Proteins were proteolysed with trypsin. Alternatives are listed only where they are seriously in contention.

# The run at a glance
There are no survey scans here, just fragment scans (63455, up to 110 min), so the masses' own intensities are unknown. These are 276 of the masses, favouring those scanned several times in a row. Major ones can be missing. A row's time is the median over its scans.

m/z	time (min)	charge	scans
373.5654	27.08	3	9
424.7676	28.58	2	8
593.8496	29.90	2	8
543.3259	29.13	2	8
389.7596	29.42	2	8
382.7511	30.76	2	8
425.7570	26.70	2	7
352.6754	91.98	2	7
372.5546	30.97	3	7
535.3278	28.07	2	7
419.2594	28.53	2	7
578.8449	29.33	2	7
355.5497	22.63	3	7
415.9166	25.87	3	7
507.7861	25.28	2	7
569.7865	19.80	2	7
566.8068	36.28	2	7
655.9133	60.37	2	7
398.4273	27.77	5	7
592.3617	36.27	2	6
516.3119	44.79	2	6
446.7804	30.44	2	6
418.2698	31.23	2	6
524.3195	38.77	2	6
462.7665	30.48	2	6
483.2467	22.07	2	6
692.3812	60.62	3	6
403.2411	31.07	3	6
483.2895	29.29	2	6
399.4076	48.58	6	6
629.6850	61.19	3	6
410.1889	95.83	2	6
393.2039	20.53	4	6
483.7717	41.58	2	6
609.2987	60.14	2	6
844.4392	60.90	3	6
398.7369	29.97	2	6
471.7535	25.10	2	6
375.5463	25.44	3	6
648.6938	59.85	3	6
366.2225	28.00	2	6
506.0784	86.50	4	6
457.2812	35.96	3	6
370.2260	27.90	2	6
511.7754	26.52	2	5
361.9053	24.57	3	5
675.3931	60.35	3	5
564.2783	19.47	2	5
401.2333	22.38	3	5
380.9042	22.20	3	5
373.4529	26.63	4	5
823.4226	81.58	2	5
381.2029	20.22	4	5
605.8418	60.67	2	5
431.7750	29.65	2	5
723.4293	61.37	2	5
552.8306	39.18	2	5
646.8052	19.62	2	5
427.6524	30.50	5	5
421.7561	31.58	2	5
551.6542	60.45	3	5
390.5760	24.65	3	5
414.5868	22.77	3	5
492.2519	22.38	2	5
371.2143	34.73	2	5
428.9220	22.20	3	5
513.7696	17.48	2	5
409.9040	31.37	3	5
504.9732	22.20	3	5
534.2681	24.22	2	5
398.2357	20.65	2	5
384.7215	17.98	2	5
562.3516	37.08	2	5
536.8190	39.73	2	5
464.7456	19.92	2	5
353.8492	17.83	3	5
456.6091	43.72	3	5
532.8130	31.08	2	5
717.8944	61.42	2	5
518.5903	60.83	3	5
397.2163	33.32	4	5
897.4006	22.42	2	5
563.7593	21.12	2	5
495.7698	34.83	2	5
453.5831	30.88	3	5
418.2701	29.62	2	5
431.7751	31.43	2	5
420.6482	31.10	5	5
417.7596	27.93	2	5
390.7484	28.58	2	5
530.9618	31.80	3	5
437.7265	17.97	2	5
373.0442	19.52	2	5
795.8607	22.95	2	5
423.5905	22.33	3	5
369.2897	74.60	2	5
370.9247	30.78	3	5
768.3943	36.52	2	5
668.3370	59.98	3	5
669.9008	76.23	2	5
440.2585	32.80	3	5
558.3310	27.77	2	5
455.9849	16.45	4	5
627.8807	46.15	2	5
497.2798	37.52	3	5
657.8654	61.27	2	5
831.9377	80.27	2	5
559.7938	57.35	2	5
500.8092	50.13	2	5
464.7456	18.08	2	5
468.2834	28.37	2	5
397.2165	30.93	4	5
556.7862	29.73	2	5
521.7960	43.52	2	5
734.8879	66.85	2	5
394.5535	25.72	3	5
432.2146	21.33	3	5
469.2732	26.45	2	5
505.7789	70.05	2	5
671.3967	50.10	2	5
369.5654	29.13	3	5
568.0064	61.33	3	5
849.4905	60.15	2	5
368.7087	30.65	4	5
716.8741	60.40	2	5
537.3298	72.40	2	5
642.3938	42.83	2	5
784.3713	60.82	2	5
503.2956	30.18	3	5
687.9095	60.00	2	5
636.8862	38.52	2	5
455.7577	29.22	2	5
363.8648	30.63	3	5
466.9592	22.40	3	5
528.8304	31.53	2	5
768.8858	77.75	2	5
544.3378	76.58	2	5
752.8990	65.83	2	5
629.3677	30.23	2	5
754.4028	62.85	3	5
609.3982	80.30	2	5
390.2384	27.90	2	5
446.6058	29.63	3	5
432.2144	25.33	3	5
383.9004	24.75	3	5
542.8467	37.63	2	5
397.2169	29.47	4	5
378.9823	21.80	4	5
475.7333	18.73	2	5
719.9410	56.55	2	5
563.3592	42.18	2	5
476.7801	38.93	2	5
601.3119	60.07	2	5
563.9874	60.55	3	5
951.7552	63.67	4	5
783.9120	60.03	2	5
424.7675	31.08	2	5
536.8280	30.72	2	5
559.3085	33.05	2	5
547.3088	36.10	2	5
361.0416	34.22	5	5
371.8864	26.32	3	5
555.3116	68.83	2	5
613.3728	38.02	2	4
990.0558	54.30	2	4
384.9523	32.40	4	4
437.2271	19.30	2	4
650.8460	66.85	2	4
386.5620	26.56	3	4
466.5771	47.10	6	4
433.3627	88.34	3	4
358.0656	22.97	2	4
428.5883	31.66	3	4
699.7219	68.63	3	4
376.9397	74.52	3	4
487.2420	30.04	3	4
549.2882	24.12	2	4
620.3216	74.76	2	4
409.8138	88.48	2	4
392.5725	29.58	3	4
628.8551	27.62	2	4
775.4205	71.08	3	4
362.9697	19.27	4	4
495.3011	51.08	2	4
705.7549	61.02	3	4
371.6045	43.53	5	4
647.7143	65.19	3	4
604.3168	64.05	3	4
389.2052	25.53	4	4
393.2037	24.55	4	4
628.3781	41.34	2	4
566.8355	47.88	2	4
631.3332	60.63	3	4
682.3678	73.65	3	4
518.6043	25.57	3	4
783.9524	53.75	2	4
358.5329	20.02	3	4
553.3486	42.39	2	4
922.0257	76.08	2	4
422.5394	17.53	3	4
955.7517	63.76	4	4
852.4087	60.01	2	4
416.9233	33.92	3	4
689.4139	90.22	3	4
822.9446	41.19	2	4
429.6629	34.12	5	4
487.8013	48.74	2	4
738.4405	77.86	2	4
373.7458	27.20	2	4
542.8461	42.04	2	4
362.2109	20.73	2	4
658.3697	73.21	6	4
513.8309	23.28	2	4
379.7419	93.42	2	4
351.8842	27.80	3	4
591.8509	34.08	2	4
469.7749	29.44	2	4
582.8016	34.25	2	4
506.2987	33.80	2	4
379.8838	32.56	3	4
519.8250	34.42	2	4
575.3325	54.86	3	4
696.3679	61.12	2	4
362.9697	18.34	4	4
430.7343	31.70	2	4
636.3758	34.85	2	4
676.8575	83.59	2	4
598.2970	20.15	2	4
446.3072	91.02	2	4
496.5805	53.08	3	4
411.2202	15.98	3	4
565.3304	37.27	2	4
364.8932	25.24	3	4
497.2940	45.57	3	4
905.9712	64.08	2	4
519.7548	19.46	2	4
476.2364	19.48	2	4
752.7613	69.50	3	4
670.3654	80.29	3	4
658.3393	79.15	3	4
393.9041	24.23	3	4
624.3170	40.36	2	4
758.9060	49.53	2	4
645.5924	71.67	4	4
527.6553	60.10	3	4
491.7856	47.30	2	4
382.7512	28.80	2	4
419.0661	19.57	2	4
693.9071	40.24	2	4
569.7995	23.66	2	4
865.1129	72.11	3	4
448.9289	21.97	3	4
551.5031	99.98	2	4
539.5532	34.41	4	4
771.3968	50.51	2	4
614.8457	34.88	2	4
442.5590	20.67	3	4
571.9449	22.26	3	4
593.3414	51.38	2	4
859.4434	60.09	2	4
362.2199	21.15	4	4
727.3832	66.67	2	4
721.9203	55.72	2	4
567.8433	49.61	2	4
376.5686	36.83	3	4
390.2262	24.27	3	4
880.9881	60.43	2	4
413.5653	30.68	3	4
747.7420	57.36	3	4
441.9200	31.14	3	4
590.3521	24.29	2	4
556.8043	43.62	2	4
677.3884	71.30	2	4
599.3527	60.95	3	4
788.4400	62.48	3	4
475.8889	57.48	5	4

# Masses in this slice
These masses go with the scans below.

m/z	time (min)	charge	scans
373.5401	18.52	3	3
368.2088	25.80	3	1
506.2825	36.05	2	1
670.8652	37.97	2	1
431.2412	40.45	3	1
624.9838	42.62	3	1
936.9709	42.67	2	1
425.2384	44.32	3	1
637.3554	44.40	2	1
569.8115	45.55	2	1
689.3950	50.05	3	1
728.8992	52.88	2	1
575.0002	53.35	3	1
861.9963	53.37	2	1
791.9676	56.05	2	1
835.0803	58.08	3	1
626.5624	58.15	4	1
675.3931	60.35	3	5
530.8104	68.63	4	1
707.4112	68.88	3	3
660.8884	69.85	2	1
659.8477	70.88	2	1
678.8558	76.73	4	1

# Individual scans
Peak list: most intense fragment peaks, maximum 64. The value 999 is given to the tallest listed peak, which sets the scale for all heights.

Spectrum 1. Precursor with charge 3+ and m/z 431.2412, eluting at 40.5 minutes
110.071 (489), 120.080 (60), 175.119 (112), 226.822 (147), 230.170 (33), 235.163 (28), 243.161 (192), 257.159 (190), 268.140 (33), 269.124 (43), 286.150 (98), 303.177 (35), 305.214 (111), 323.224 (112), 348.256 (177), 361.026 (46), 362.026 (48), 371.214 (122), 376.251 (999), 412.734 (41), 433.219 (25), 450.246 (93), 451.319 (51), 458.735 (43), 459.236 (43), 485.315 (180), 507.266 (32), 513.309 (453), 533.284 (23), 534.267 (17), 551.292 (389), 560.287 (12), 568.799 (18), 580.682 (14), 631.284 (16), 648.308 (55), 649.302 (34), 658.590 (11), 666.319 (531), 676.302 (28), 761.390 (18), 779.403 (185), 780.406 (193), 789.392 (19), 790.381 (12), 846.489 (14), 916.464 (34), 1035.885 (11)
Match: [TMTpro]-AHIDTFQR [99%]
Marked peaks: 376.251 b1, 666.319 y5, 110.071 Imm-H, 513.309 b2, 551.292 y4, 257.159 b2²⁺, 779.403 y6, 485.315 a2, 348.256 a1, 371.214 b4²⁺, 175.119 y1, 305.214 whole tag, 286.150 y2-NH3, 450.246 y3, 120.080 Imm-F, 648.308 y5-H2O, 459.236 y7²⁺+i, 458.735 y7²⁺, 412.734 b5-H2O²⁺, 303.177 y2, 916.464 y7, 433.219 y3-NH3, 533.284 y4-H2O, 761.390 y6-H2O, 534.267 y4-NH3

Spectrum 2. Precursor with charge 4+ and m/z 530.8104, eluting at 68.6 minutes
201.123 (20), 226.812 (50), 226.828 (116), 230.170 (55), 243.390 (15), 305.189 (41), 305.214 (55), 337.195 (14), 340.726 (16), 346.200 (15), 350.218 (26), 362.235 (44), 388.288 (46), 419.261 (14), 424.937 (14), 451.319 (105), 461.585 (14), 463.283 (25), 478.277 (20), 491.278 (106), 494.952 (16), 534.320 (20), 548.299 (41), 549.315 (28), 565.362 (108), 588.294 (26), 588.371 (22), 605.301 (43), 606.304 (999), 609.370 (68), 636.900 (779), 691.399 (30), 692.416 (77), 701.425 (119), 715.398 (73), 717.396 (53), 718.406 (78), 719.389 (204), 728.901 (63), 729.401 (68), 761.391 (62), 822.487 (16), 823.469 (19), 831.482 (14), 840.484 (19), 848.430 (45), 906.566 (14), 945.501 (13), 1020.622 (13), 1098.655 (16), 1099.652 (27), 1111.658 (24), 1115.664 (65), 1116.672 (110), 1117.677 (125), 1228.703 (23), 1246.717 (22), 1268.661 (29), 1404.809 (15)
Match: [TMTpro]-GEDIEPLRLEVNK[TMTpro] [99%]
Marked peaks: 606.304 b3, 636.900 y8²⁺, 719.389 b4, 701.425 y9²⁺, 565.362 y2, 491.278 b2, 451.319 y1, 692.416 y9-H2O²⁺, 729.401 b10²⁺+i, 609.370 PLRLE internal, 728.901 b10²⁺, 305.214 whole tag, 848.430 b5, 362.235 b1, 588.294 b3-H2O, 463.283 a2, 588.371 y7²⁺, 424.937 y8³⁺

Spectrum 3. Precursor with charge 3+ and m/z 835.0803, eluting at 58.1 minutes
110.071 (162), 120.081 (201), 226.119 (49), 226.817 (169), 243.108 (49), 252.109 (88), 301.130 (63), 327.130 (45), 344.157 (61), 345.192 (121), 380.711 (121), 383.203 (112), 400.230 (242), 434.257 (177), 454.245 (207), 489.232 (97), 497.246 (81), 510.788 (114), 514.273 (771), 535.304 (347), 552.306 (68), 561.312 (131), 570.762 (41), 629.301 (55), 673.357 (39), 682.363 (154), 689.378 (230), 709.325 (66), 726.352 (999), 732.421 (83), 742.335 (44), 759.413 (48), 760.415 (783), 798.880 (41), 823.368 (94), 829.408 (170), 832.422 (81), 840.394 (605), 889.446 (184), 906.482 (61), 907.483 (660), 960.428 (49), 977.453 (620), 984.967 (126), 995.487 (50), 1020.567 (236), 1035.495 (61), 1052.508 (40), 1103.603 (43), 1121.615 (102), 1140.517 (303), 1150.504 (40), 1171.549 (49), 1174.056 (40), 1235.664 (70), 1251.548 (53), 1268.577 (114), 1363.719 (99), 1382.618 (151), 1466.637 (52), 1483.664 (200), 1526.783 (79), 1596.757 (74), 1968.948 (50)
Match: [TMTpro]-ETPGAFLTNQYHNPDNPQR [99%]
Marked peaks: 726.352 y6, 760.415 b5, 514.273 y4, 907.483 b6, 977.453 y8, 840.394 y7, 535.304 b2, 1140.517 y9, 400.230 y3, 1020.567 b7, 689.378 b4, 120.081 Imm-F, 1483.664 y12, 889.446 b13²⁺, 434.257 b1, 829.408 p-NH3³⁺, 110.071 Imm-H, 1382.618 y11, 984.967 y17²⁺, 1268.577 y10, 383.203 y3-NH3, 1121.615 b8, 1363.719 b10, 489.232 y8²⁺, 823.368 y7-NH3, 252.109 HN internal, 732.421 a5, 832.422 b12²⁺, 497.246 y4-NH3, 1526.783 b11, 1596.757 y13, 1235.664 b9, 709.325 y6-NH3, 301.130 YH internal, 344.157 TNQ internal, 1035.495 y18²⁺, 629.301 y5, 1251.548 y10-NH3, 1466.637 y12-NH3, 995.487 b15²⁺, 243.108 NQ internal, 960.428 y8-NH3, 226.119 PQ internal, 327.130 NPD internal, 742.335 y12²⁺, 1103.603 b8-H2O, 798.880 y13²⁺, 570.762 y9²⁺, 1052.508 b16²⁺

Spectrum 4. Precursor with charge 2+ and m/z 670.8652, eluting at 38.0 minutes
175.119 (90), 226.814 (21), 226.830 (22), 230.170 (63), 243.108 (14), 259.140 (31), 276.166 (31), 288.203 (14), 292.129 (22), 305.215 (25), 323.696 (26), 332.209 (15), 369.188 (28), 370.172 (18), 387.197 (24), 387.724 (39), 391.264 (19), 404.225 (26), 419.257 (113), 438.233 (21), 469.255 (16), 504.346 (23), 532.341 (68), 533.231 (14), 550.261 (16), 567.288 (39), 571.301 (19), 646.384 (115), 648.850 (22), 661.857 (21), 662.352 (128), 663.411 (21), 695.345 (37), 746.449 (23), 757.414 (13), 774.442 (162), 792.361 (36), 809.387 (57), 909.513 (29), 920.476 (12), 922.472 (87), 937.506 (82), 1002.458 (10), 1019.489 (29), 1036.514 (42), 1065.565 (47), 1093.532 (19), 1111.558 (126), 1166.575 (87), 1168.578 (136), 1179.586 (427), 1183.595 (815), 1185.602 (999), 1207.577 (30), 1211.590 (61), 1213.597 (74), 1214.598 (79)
Match: [TMTpro]-NLNQYQTR [99%]
Marked peaks: 774.442 b4, 662.352 p-NH3²⁺, 646.384 b3, 419.257 b1, 175.119 y1, 922.472 y7, 937.506 b5, 532.341 b2, 809.387 y6, 1065.565 b6, 567.288 y4, 695.345 y5, 792.361 y6-NH3, 259.140 y2-NH3, 276.166 y2, 909.513 a5, 404.225 y3, 305.215 whole tag, 387.197 y3-NH3, 504.346 a2, 746.449 a4, 661.857 p-H2O²⁺, 391.264 a1, 550.261 y4-NH3, 757.414 b4-NH3, 920.476 b5-NH3

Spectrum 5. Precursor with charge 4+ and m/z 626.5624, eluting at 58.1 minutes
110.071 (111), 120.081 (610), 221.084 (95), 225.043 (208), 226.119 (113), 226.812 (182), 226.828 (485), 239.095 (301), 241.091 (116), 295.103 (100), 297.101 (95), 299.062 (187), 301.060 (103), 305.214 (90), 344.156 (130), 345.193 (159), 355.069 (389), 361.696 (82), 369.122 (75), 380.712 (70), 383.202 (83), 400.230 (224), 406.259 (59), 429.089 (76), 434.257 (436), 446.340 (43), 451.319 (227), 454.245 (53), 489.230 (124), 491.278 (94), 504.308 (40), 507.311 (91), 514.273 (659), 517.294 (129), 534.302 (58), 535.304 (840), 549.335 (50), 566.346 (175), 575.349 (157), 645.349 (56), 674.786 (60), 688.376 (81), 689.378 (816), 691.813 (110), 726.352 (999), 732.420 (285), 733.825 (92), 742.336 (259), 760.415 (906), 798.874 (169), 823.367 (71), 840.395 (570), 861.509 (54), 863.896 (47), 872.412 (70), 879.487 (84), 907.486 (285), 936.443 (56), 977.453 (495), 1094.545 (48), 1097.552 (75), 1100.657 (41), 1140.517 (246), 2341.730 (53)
The same neutral mass as scan 3, at another charge and at about the same time. Recurring here: that scan's y4, y6, y7, y8, y8²⁺, y9, y12²⁺ and y13²⁺.
Match: [TMTpro]-ETPGAFLTNQYHNPDNPQR [99%]
Marked peaks: 726.352 y6, 760.415 b5, 535.304 b2, 689.378 b4, 514.273 y4, 120.081 Imm-F, 840.395 y7, 977.453 y8, 434.257 b1, 907.486 b6, 732.420 a5, 742.336 y12²⁺, 1140.517 y9, 400.230 y3, 798.874 y13²⁺, 344.156 TNQ internal, 517.294 b2-H2O, 489.230 y8²⁺, 226.119 PQ internal, 110.071 Imm-H, 691.813 y11²⁺, 733.825 y12-NH3²⁺, 507.311 a2, 305.214 whole tag, 879.487 a6, 383.202 y3-NH3, 823.367 y7-NH3, 872.412 y14²⁺, 406.259 a1, 936.443 y16²⁺, 863.896 y14-NH3²⁺

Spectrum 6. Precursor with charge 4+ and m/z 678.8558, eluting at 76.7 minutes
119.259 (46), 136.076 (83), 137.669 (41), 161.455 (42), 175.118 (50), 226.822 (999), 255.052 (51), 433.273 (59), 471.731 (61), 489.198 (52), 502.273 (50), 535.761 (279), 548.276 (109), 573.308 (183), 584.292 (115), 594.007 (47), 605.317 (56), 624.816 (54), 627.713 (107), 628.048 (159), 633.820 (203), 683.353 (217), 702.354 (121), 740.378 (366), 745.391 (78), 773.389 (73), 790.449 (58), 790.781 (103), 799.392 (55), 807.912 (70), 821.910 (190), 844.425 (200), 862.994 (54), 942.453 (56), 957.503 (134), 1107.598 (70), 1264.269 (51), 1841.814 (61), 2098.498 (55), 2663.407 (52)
Match: [TMTpro]-NADHAEQPVVNYLLAAEAAQQR [99%]
Marked peaks: 740.378 b11²⁺, 535.761 b7²⁺, 683.353 b10²⁺, 633.820 b9²⁺, 844.425 y8, 821.910 b12²⁺, 573.308 y5, 957.503 y9, 702.354 y6, 584.292 b8²⁺, 136.076 Imm-Y, 773.389 y7, 471.731 b6²⁺, 942.453 b6, 605.317 b3, 624.816 b9-H2O²⁺, 175.118 y1, 502.273 y4

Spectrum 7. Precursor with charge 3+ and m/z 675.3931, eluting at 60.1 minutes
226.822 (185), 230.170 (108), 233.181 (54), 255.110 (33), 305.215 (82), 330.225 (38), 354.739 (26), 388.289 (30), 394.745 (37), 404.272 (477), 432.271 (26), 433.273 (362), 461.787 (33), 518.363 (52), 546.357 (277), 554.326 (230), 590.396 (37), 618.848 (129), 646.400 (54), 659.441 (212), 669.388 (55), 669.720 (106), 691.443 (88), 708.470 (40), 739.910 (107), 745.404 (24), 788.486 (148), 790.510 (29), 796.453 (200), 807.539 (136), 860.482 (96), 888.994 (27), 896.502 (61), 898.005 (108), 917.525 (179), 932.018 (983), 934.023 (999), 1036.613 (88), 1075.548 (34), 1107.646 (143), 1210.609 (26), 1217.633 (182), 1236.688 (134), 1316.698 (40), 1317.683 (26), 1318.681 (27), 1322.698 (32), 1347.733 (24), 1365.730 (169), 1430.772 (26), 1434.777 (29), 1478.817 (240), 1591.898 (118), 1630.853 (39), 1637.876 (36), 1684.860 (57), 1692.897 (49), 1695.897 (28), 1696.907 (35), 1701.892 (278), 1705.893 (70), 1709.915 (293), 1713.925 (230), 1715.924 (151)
Match: [TMTpro]-QILEEANDVTK[TMTpro]R [99%]
Marked peaks: 404.272 y4²⁺, 433.273 b1, 546.357 b2, 1478.817 y10, 554.326 y7²⁺, 659.441 b3, 796.453 y11²⁺, 1217.633 b8, 917.525 b5, 1365.730 y9, 788.486 b4, 1107.646 y7, 807.539 y4, 1236.688 y8, 618.848 y8²⁺, 1591.898 y11, 739.910 y10²⁺, 669.720 p-NH3³⁺, 691.443 y3-NH3, 1036.613 y6, 305.215 whole tag, 669.388 p-H2O³⁺, 518.363 a2, 708.470 y3, 1316.698 b9, 590.396 y2-NH3, 461.787 y5²⁺, 790.510 y4-NH3, 354.739 y3²⁺

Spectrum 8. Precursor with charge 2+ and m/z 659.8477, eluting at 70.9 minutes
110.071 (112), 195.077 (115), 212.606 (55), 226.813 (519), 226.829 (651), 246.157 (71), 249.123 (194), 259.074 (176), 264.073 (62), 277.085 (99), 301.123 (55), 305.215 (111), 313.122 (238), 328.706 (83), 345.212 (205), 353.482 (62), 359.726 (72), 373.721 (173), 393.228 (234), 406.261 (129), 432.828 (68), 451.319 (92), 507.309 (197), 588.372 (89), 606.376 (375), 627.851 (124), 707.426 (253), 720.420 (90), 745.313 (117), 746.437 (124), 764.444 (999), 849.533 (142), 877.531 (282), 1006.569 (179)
Match: [TMTpro]-TTVTGIEM[Oxidation]F [99%]
Marked peaks: 764.444 b5, 606.376 b3, 877.531 b6, 707.426 b4, 313.122 y2, 507.309 b2, 249.123 y2-CH4SO, 1006.569 b7, 259.074 EM[Oxidation]-H2O internal, 849.533 a6, 406.261 b1, 746.437 b5-H2O, 627.851 p-CH4SO²⁺, 305.215 whole tag, 277.085 EM[Oxidation] internal, 588.372 b3-H2O

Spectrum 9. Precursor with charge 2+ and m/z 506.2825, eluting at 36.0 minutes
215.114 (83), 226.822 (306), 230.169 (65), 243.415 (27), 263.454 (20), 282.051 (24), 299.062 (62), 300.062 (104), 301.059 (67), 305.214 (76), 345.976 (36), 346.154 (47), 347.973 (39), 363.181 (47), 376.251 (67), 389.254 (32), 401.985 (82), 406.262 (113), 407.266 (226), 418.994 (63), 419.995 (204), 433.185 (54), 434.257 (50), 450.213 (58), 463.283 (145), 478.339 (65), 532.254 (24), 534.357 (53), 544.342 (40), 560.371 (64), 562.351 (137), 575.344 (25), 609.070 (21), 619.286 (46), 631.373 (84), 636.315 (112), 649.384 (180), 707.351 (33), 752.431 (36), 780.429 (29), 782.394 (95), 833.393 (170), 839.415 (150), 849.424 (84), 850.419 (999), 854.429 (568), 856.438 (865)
Match: [TMTpro]-ASVSMGR [99%]
Marked peaks: 649.384 b4, 463.283 b2, 562.351 b3, 636.315 y6, 631.373 b4-H2O, 215.114 y2-NH3, 305.214 whole tag, 376.251 b1, 450.213 y4, 433.185 y4-NH3, 534.357 a3, 363.181 y3, 346.154 y3-NH3, 619.286 y6-NH3, 544.342 b3-H2O, 752.431 a5, 780.429 b5, 532.254 y5-NH3

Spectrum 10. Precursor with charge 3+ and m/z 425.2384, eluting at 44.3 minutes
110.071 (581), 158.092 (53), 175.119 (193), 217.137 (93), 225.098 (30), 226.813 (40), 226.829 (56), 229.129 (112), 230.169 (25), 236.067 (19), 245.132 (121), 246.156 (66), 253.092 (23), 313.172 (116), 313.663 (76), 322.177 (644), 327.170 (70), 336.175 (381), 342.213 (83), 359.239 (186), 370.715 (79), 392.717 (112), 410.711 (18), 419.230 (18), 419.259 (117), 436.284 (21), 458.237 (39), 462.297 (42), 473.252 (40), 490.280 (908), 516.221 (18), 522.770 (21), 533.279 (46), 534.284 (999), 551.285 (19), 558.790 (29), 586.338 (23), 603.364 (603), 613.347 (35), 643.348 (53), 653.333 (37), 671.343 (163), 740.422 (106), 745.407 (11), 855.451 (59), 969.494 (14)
Match: [TMTpro]-NDHLMLAR [99%]
Marked peaks: 534.284 b2, 490.280 y4, 603.364 y5, 110.071 Imm-H, 336.175 b3²⁺, 175.119 y1, 359.239 y3, 671.343 b3, 245.132 LM internal, 419.259 b1, 229.129 y2-NH3, 392.717 b4²⁺, 740.422 y6, 217.137 LM-CO internal, 342.213 y3-NH3, 370.715 y6²⁺, 327.170 b3-H2O²⁺, 246.156 y2, 855.451 y7, 158.092 y1-NH3, 643.348 a3, 473.252 y4-NH3, 458.237 b5²⁺, 653.333 b3-H2O, 225.098 DH-CO internal, 586.338 y5-NH3, 253.092 DH internal, 419.230 p-H2O³⁺

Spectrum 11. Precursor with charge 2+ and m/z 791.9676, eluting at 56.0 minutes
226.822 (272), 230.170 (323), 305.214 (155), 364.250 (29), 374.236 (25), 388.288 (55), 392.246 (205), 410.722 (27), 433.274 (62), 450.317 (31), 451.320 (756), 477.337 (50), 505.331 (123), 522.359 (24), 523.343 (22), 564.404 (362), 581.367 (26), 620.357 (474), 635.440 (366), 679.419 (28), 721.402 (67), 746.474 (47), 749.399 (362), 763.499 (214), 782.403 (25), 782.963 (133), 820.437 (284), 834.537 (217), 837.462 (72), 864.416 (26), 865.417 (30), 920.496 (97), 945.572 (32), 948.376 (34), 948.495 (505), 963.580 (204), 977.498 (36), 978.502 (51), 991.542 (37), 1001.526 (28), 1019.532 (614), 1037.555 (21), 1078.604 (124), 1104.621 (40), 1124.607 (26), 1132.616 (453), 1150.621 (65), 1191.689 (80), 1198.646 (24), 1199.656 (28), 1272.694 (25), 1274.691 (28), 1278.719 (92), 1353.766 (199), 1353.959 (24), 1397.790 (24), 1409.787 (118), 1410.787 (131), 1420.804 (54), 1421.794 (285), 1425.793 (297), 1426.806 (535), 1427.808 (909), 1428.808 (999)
Match: [TMTpro]-SLDEAQAIK[TMTpro] [99%]
Marked peaks: 451.320 y1, 1019.532 b7, 948.495 b6, 620.357 b3, 1132.616 b8, 635.440 y3, 749.399 b4, 564.404 y2, 820.437 b5, 834.537 y5, 763.499 y4, 392.246 b1, 963.580 y6, 305.214 whole tag, 782.963 p-H2O²⁺, 1078.604 y7, 505.331 b2, 920.496 a6, 1191.689 y8, 721.402 a4, 477.337 a2, 746.474 y4-NH3, 1104.621 a8, 991.542 a7, 945.572 y6-H2O, 364.250 a1, 1001.526 b7-H2O

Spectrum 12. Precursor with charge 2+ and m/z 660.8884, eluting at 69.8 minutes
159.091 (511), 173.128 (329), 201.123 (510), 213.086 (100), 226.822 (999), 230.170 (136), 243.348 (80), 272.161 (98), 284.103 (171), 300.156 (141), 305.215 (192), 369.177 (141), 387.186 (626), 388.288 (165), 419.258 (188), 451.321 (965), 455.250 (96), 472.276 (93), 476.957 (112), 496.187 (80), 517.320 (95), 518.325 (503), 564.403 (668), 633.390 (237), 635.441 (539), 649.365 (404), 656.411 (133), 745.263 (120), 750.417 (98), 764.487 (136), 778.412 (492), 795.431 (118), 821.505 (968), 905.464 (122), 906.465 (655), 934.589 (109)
Match: SLADIGEALK[TMTpro] [99%]
Marked peaks: 821.505 y5, 451.321 y1, 564.403 y2, 387.186 b4, 635.441 y3, 201.123 b2, 173.128 a2, 305.215 whole tag, 300.156 LAD internal, 369.177 b4-H2O, 764.487 y4, 934.589 y6, 272.161 b3

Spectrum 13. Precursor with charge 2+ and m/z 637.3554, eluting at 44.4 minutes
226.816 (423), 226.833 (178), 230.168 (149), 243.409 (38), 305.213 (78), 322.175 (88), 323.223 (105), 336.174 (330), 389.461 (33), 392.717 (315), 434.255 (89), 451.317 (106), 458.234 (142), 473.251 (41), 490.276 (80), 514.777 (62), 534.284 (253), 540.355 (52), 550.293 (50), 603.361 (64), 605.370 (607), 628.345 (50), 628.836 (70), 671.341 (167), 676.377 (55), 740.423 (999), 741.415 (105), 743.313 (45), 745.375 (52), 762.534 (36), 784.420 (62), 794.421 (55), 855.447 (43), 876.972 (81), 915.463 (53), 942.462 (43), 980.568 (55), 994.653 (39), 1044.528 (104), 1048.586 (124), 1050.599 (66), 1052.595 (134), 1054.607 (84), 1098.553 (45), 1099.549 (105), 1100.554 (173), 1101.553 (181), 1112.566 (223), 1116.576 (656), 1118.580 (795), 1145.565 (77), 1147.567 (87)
Same neutral mass as scan 10, in a different charge state and at about the same time. Shared peaks include scan 10's b2, b3, b4²⁺, b5²⁺, y4, y5, y6 and y7.
Match: [TMTpro]-NDHLMLAR [99%]
Marked peaks: 740.423 y6, 392.717 b4²⁺, 534.284 b2, 671.341 b3, 458.234 b5²⁺, 490.276 y4, 305.213 whole tag, 628.836 p-NH3²⁺, 603.361 y5, 784.420 b4, 514.777 b6²⁺, 915.463 b5, 628.345 p-H2O²⁺, 550.293 b7²⁺, 855.447 y7, 473.251 y4-NH3

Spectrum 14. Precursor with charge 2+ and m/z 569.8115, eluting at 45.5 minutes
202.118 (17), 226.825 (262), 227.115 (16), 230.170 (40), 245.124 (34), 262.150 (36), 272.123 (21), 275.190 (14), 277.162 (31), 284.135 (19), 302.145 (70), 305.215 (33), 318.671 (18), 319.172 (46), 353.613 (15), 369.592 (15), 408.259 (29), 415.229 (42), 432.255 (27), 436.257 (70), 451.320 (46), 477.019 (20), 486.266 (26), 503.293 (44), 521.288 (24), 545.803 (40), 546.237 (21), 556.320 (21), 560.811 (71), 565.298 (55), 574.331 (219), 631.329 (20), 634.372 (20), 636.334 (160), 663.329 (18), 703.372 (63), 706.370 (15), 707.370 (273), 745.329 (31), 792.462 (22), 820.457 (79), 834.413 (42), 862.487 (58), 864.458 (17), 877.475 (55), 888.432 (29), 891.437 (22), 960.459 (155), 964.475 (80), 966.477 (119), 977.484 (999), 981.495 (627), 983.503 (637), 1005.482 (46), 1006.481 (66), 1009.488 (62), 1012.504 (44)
Match: [TMTpro]-MEAALGSR [85%]; alternatively [TMTpro]-MEAAIGSR [10%]
Marked peaks (top candidate): 707.370 b4, 574.331 y6, 636.334 b3, 820.457 b5, 560.811 p-H2O²⁺, 436.257 b1, 302.145 y3-NH3, 703.372 y7, 877.475 b6, 565.298 b2, 319.172 y3, 503.293 y5, 415.229 y4-NH3, 262.150 y2, 245.124 y2-NH3, 305.215 whole tag, 408.259 a1, 432.255 y4, 486.266 y5-NH3, 792.462 a5, 272.123 EAA internal, 556.320 y6-H2O

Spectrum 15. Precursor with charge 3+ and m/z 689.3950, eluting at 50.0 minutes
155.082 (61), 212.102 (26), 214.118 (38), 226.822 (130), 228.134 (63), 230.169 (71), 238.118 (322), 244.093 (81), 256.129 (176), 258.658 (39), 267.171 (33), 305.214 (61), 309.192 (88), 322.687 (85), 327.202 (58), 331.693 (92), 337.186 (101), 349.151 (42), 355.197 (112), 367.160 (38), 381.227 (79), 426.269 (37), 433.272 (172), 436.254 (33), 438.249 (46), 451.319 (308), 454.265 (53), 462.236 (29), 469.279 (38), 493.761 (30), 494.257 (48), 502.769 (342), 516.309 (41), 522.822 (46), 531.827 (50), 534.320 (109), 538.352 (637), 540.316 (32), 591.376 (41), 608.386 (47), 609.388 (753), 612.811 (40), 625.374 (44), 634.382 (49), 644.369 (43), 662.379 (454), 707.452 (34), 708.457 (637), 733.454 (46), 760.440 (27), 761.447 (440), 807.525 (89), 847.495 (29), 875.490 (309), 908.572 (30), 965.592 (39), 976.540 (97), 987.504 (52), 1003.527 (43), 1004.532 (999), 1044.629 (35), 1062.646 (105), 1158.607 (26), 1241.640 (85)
Match: [TMTpro]-QTQVNEPGTVVASK[TMTpro] [99%]
Marked peaks: 1004.532 b6, 609.388 y3, 538.352 y2, 708.457 y4, 662.379 b3, 761.447 b4, 238.118 PGT-H2O internal, 875.490 b5, 451.319 y1, 256.129 PGT internal, 433.272 b1, 355.197 PGTV internal, 534.320 b2, 1062.646 y8, 976.540 a6, 807.525 y5, 1241.640 b9-H2O, 244.093 NE internal, 228.134 QV internal, 155.082 PG internal, 305.214 whole tag, 454.265 PGTVV internal, 987.504 b6-NH3, 531.827 y8²⁺, 634.382 a3, 522.822 y8-H2O²⁺, 733.454 a4, 644.369 b3-H2O, 591.376 y3-H2O, 516.309 b2-H2O, 965.592 y7, 214.118 VN internal, 1044.629 y8-H2O, 908.572 y6, 847.495 a5, 1158.607 b8

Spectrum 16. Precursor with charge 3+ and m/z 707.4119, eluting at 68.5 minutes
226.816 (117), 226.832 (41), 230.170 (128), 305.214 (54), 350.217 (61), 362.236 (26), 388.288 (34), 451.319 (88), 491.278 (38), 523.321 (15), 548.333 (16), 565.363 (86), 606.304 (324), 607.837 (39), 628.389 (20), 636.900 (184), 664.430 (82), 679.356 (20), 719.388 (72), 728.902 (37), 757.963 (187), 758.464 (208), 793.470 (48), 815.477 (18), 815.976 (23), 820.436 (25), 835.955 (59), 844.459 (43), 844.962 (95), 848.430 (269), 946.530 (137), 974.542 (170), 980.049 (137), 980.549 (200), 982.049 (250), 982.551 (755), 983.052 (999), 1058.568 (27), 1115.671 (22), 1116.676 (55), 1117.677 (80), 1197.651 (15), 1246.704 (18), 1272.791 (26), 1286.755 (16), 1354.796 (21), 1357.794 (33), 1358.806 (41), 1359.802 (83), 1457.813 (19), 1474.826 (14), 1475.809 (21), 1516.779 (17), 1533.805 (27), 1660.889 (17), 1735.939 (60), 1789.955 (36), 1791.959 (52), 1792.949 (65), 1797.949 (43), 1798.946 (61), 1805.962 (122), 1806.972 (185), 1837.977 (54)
The same neutral mass as scan 2, at another charge and at about the same time. Shared peaks include that scan's b2, b3, b4, b5, b10²⁺, y1, y2 and y8²⁺.
Match: [TMTpro]-GEDIEPLRLEVNK[TMTpro] [99%]
Marked peaks: 606.304 b3, 848.430 b5, 758.464 y10²⁺+i, 757.963 y10²⁺, 636.900 y8²⁺, 451.319 y1, 565.363 y2, 664.430 y3, 719.388 b4, 305.214 whole tag, 793.470 y4, 607.837 b8²⁺, 491.278 b2, 728.902 b10²⁺, 1058.568 b7, 1272.791 y8, 362.236 b1, 820.436 a5, 815.976 y11²⁺+i, 628.389 y8-NH3²⁺, 815.477 y11²⁺, 548.333 y2-NH3, 523.321 y6-NH3²⁺, 1197.651 b8-NH3

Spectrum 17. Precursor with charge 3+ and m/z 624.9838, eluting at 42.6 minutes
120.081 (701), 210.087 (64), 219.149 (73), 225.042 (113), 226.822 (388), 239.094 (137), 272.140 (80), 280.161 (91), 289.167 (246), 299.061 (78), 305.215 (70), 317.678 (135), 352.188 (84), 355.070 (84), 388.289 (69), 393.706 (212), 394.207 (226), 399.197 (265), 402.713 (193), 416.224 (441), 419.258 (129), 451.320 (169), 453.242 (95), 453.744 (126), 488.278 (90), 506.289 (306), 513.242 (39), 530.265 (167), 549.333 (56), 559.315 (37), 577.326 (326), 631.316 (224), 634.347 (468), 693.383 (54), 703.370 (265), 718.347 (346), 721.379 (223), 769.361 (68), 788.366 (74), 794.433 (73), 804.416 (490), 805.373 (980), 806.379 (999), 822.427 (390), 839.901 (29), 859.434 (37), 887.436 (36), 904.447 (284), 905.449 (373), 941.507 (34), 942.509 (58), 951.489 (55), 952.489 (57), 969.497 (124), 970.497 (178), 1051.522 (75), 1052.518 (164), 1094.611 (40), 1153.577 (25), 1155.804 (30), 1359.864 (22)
Match: [TMTpro]-NSAGSTFVSSTNPGSR [99%]
Marked peaks: 806.379 y8+i, 805.373 y8, 120.081 Imm-F, 804.416 b6-H2O, 634.347 b4, 416.224 y4, 822.427 b6, 718.347 y7, 577.326 b3, 506.289 b2, 904.447 y9, 399.197 y4-NH3, 703.370 b5-H2O, 631.316 y6, 721.379 b5, 530.265 y5, 419.258 b1, 969.497 b7, 488.278 b2-H2O, 1051.522 y10, 794.433 a6, 305.215 whole tag, 952.489 b7-H2O+i, 549.333 a3, 951.489 b7-H2O, 693.383 a5, 513.242 y5-NH3, 559.315 b3-H2O

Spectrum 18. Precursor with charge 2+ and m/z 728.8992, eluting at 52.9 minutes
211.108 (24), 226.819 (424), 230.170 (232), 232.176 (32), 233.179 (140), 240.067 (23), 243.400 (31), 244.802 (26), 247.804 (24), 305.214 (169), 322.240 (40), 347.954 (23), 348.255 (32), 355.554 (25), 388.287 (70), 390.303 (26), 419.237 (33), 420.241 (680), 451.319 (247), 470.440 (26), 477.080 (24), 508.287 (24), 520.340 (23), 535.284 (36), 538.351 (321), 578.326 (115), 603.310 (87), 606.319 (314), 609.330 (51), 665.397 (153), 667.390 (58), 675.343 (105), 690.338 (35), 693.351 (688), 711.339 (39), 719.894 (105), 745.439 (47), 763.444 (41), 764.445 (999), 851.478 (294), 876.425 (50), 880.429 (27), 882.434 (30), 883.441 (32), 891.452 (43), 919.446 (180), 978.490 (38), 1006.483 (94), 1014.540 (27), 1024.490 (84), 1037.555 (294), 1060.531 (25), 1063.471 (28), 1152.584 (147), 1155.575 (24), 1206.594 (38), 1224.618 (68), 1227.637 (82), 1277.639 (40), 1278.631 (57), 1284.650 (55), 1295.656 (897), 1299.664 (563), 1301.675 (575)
Match: [TMTpro]-DWSPESK[TMTpro] [99%]
Marked peaks: 764.445 y4, 693.351 b3, 420.241 b1, 538.351 y2, 606.319 b2, 851.478 y5, 1037.555 y6, 451.319 y1, 919.446 b5, 305.214 whole tag, 578.326 a2, 719.894 p-H2O²⁺, 675.343 b3-H2O, 1006.483 b6, 667.390 y3, 891.452 a5, 520.340 y2-H2O

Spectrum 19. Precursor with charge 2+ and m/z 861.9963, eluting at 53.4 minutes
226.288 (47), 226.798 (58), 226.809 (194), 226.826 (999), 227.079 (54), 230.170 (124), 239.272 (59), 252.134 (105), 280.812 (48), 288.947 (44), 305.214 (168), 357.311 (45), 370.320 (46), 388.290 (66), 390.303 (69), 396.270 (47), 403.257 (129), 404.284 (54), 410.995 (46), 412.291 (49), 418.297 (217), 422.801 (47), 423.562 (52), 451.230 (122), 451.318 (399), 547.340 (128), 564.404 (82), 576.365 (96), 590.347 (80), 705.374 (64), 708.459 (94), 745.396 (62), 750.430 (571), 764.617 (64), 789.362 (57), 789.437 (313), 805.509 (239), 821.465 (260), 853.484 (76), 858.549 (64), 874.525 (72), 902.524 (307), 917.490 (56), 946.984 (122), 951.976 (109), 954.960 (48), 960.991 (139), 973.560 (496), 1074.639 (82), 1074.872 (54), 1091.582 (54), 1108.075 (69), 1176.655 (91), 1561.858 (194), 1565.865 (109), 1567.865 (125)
Match: [TMTpro]-IEGGQIAPSDK[TMTpro] [99%]
Marked peaks: 750.430 y4, 973.560 b7, 451.318 y1, 789.437 b5, 902.524 b6, 821.465 y5, 418.297 b1, 305.214 whole tag, 547.340 b2, 576.365 a3, 1176.655 y9, 853.484 p-NH3²⁺, 874.525 a6, 390.303 a1

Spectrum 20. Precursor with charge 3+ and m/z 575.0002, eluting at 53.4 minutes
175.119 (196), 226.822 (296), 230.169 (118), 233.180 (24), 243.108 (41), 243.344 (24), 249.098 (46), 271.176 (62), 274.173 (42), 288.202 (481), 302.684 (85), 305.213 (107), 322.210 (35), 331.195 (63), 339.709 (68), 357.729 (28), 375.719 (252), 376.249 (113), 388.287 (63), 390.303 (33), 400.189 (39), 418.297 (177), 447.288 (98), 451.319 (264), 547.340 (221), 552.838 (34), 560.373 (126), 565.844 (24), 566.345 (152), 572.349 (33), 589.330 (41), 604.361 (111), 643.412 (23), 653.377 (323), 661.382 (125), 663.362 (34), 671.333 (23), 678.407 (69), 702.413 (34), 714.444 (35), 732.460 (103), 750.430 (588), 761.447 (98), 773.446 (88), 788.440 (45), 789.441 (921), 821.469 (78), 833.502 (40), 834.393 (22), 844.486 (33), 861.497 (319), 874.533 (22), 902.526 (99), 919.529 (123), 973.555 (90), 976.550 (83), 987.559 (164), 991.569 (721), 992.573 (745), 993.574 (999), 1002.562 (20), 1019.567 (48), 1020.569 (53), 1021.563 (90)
Same neutral mass as scan 19, at another charge and at about the same time. The peaks in common include that scan's b1, b2, b5, b6, b7, y1, y4 and y5.
Match: [TMTpro]-IEGGQIAPSDK[TMTpro] [99%]
Marked peaks: 789.441 b5, 750.430 y4, 653.377 y3, 451.319 y1, 375.719 y4²⁺, 547.340 b2, 418.297 b1, 566.345 y2, 661.382 b4, 604.361 b3, 305.213 whole tag, 902.526 b6, 761.447 a5, 973.555 b7, 821.469 y5, 243.108 GGQ internal, 390.303 a1, 874.533 a6
Another precursor seems to contribute: [TMTpro]-AAITAELR (2+, m/z 574.85): 175.119 y1, 288.202 y2, 447.288 b2, 560.373 b3, 589.330 y5, 702.413 y6, 732.460 b5, 773.446 y7, 861.497 b6

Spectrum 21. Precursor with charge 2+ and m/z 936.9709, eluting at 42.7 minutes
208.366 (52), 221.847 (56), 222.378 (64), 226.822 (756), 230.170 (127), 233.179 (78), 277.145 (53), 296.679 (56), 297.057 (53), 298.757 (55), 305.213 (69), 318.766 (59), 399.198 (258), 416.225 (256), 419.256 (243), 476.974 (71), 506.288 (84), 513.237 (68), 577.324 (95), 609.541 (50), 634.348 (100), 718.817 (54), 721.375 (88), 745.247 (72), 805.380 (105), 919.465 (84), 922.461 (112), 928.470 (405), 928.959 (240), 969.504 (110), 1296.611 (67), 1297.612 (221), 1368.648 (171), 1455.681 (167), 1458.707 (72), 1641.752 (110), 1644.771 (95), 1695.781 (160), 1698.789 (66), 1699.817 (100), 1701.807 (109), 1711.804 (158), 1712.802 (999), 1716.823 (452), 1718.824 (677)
The same neutral mass as scan 17, in a different charge state and at about the same time. Recurring here: scan 17's b1, b2, b3, b4, b5, b7, y4 and y8.
Match: [TMTpro]-NSAGSTFVSSTNPGSR [99%]
Marked peaks: 928.470 p-NH3²⁺, 399.198 y4-NH3, 416.225 y4, 419.256 b1, 969.504 b7, 805.380 y8, 634.348 b4, 577.324 b3, 721.375 b5, 506.288 b2, 305.213 whole tag, 513.237 y5-NH3, 1296.611 y13

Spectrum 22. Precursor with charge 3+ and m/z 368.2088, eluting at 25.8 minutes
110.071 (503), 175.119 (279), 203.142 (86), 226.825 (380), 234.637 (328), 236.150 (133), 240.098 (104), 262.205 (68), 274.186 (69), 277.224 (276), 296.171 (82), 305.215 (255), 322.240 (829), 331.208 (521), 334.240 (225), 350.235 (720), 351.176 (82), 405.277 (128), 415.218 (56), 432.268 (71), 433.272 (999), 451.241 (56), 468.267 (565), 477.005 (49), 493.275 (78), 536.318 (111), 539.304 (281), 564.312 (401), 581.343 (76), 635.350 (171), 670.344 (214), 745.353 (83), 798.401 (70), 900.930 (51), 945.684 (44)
Match: [TMTpro]-QMAHGVR [99%]
Marked peaks: 433.272 b1, 468.267 y4, 331.208 y3, 110.071 Imm-H, 564.312 b2, 234.637 y4²⁺, 539.304 y5, 175.119 y1, 305.215 whole tag, 670.344 y6, 635.350 b3, 405.277 a1, 536.318 a2, 274.186 y2, 451.241 y4-NH3, 415.218 b5²⁺

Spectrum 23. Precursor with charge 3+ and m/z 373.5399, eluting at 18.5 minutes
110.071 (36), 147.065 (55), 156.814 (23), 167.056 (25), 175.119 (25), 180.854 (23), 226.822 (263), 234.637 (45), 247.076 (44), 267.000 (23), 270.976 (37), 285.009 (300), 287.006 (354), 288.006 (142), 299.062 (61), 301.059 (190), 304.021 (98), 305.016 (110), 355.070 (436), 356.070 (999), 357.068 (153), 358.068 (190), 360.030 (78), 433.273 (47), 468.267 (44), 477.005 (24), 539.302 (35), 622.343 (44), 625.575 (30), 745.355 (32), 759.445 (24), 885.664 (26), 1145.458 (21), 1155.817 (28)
Against scan 22, this peptide measures about 15.99 Da heavier. Shared peaks include that scan's b1, y1, y4, y4²⁺ and y5.
Match: [TMTpro]-QM[Oxidation]AHGVR [90%]
Marked peaks: 433.273 b1, 234.637 y4²⁺, 468.267 y4, 622.343 y6-CH4SO, 110.071 Imm-H, 539.302 y5, 175.119 y1

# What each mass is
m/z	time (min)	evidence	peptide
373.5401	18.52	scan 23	[TMTpro]-QM[Oxidation]AHGVR
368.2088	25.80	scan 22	[TMTpro]-QMAHGVR
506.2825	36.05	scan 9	[TMTpro]-ASVSMGR
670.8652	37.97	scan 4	[TMTpro]-NLNQYQTR
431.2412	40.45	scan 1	[TMTpro]-AHIDTFQR
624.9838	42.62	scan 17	[TMTpro]-NSAGSTFVSSTNPGSR
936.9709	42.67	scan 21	[TMTpro]-NSAGSTFVSSTNPGSR
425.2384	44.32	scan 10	[TMTpro]-NDHLMLAR
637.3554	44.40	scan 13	[TMTpro]-NDHLMLAR
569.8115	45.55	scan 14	[TMTpro]-MEAALGSR
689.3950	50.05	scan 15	[TMTpro]-QTQVNEPGTVVASK[TMTpro]
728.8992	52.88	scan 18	[TMTpro]-DWSPESK[TMTpro]
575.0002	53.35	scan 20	[TMTpro]-IEGGQIAPSDK[TMTpro]
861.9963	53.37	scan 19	[TMTpro]-IEGGQIAPSDK[TMTpro]
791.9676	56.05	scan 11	[TMTpro]-SLDEAQAIK[TMTpro]
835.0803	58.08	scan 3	[TMTpro]-ETPGAFLTNQYHNPDNPQR
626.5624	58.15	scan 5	[TMTpro]-ETPGAFLTNQYHNPDNPQR
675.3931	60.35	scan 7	[TMTpro]-QILEEANDVTK[TMTpro]R
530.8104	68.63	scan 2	[TMTpro]-GEDIEPLRLEVNK[TMTpro]
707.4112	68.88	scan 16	[TMTpro]-GEDIEPLRLEVNK[TMTpro]
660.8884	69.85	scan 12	SLADIGEALK[TMTpro]
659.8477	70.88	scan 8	[TMTpro]-TTVTGIEM[Oxidation]F
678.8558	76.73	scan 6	[TMTpro]-NADHAEQPVVNYLLAAEAAQQR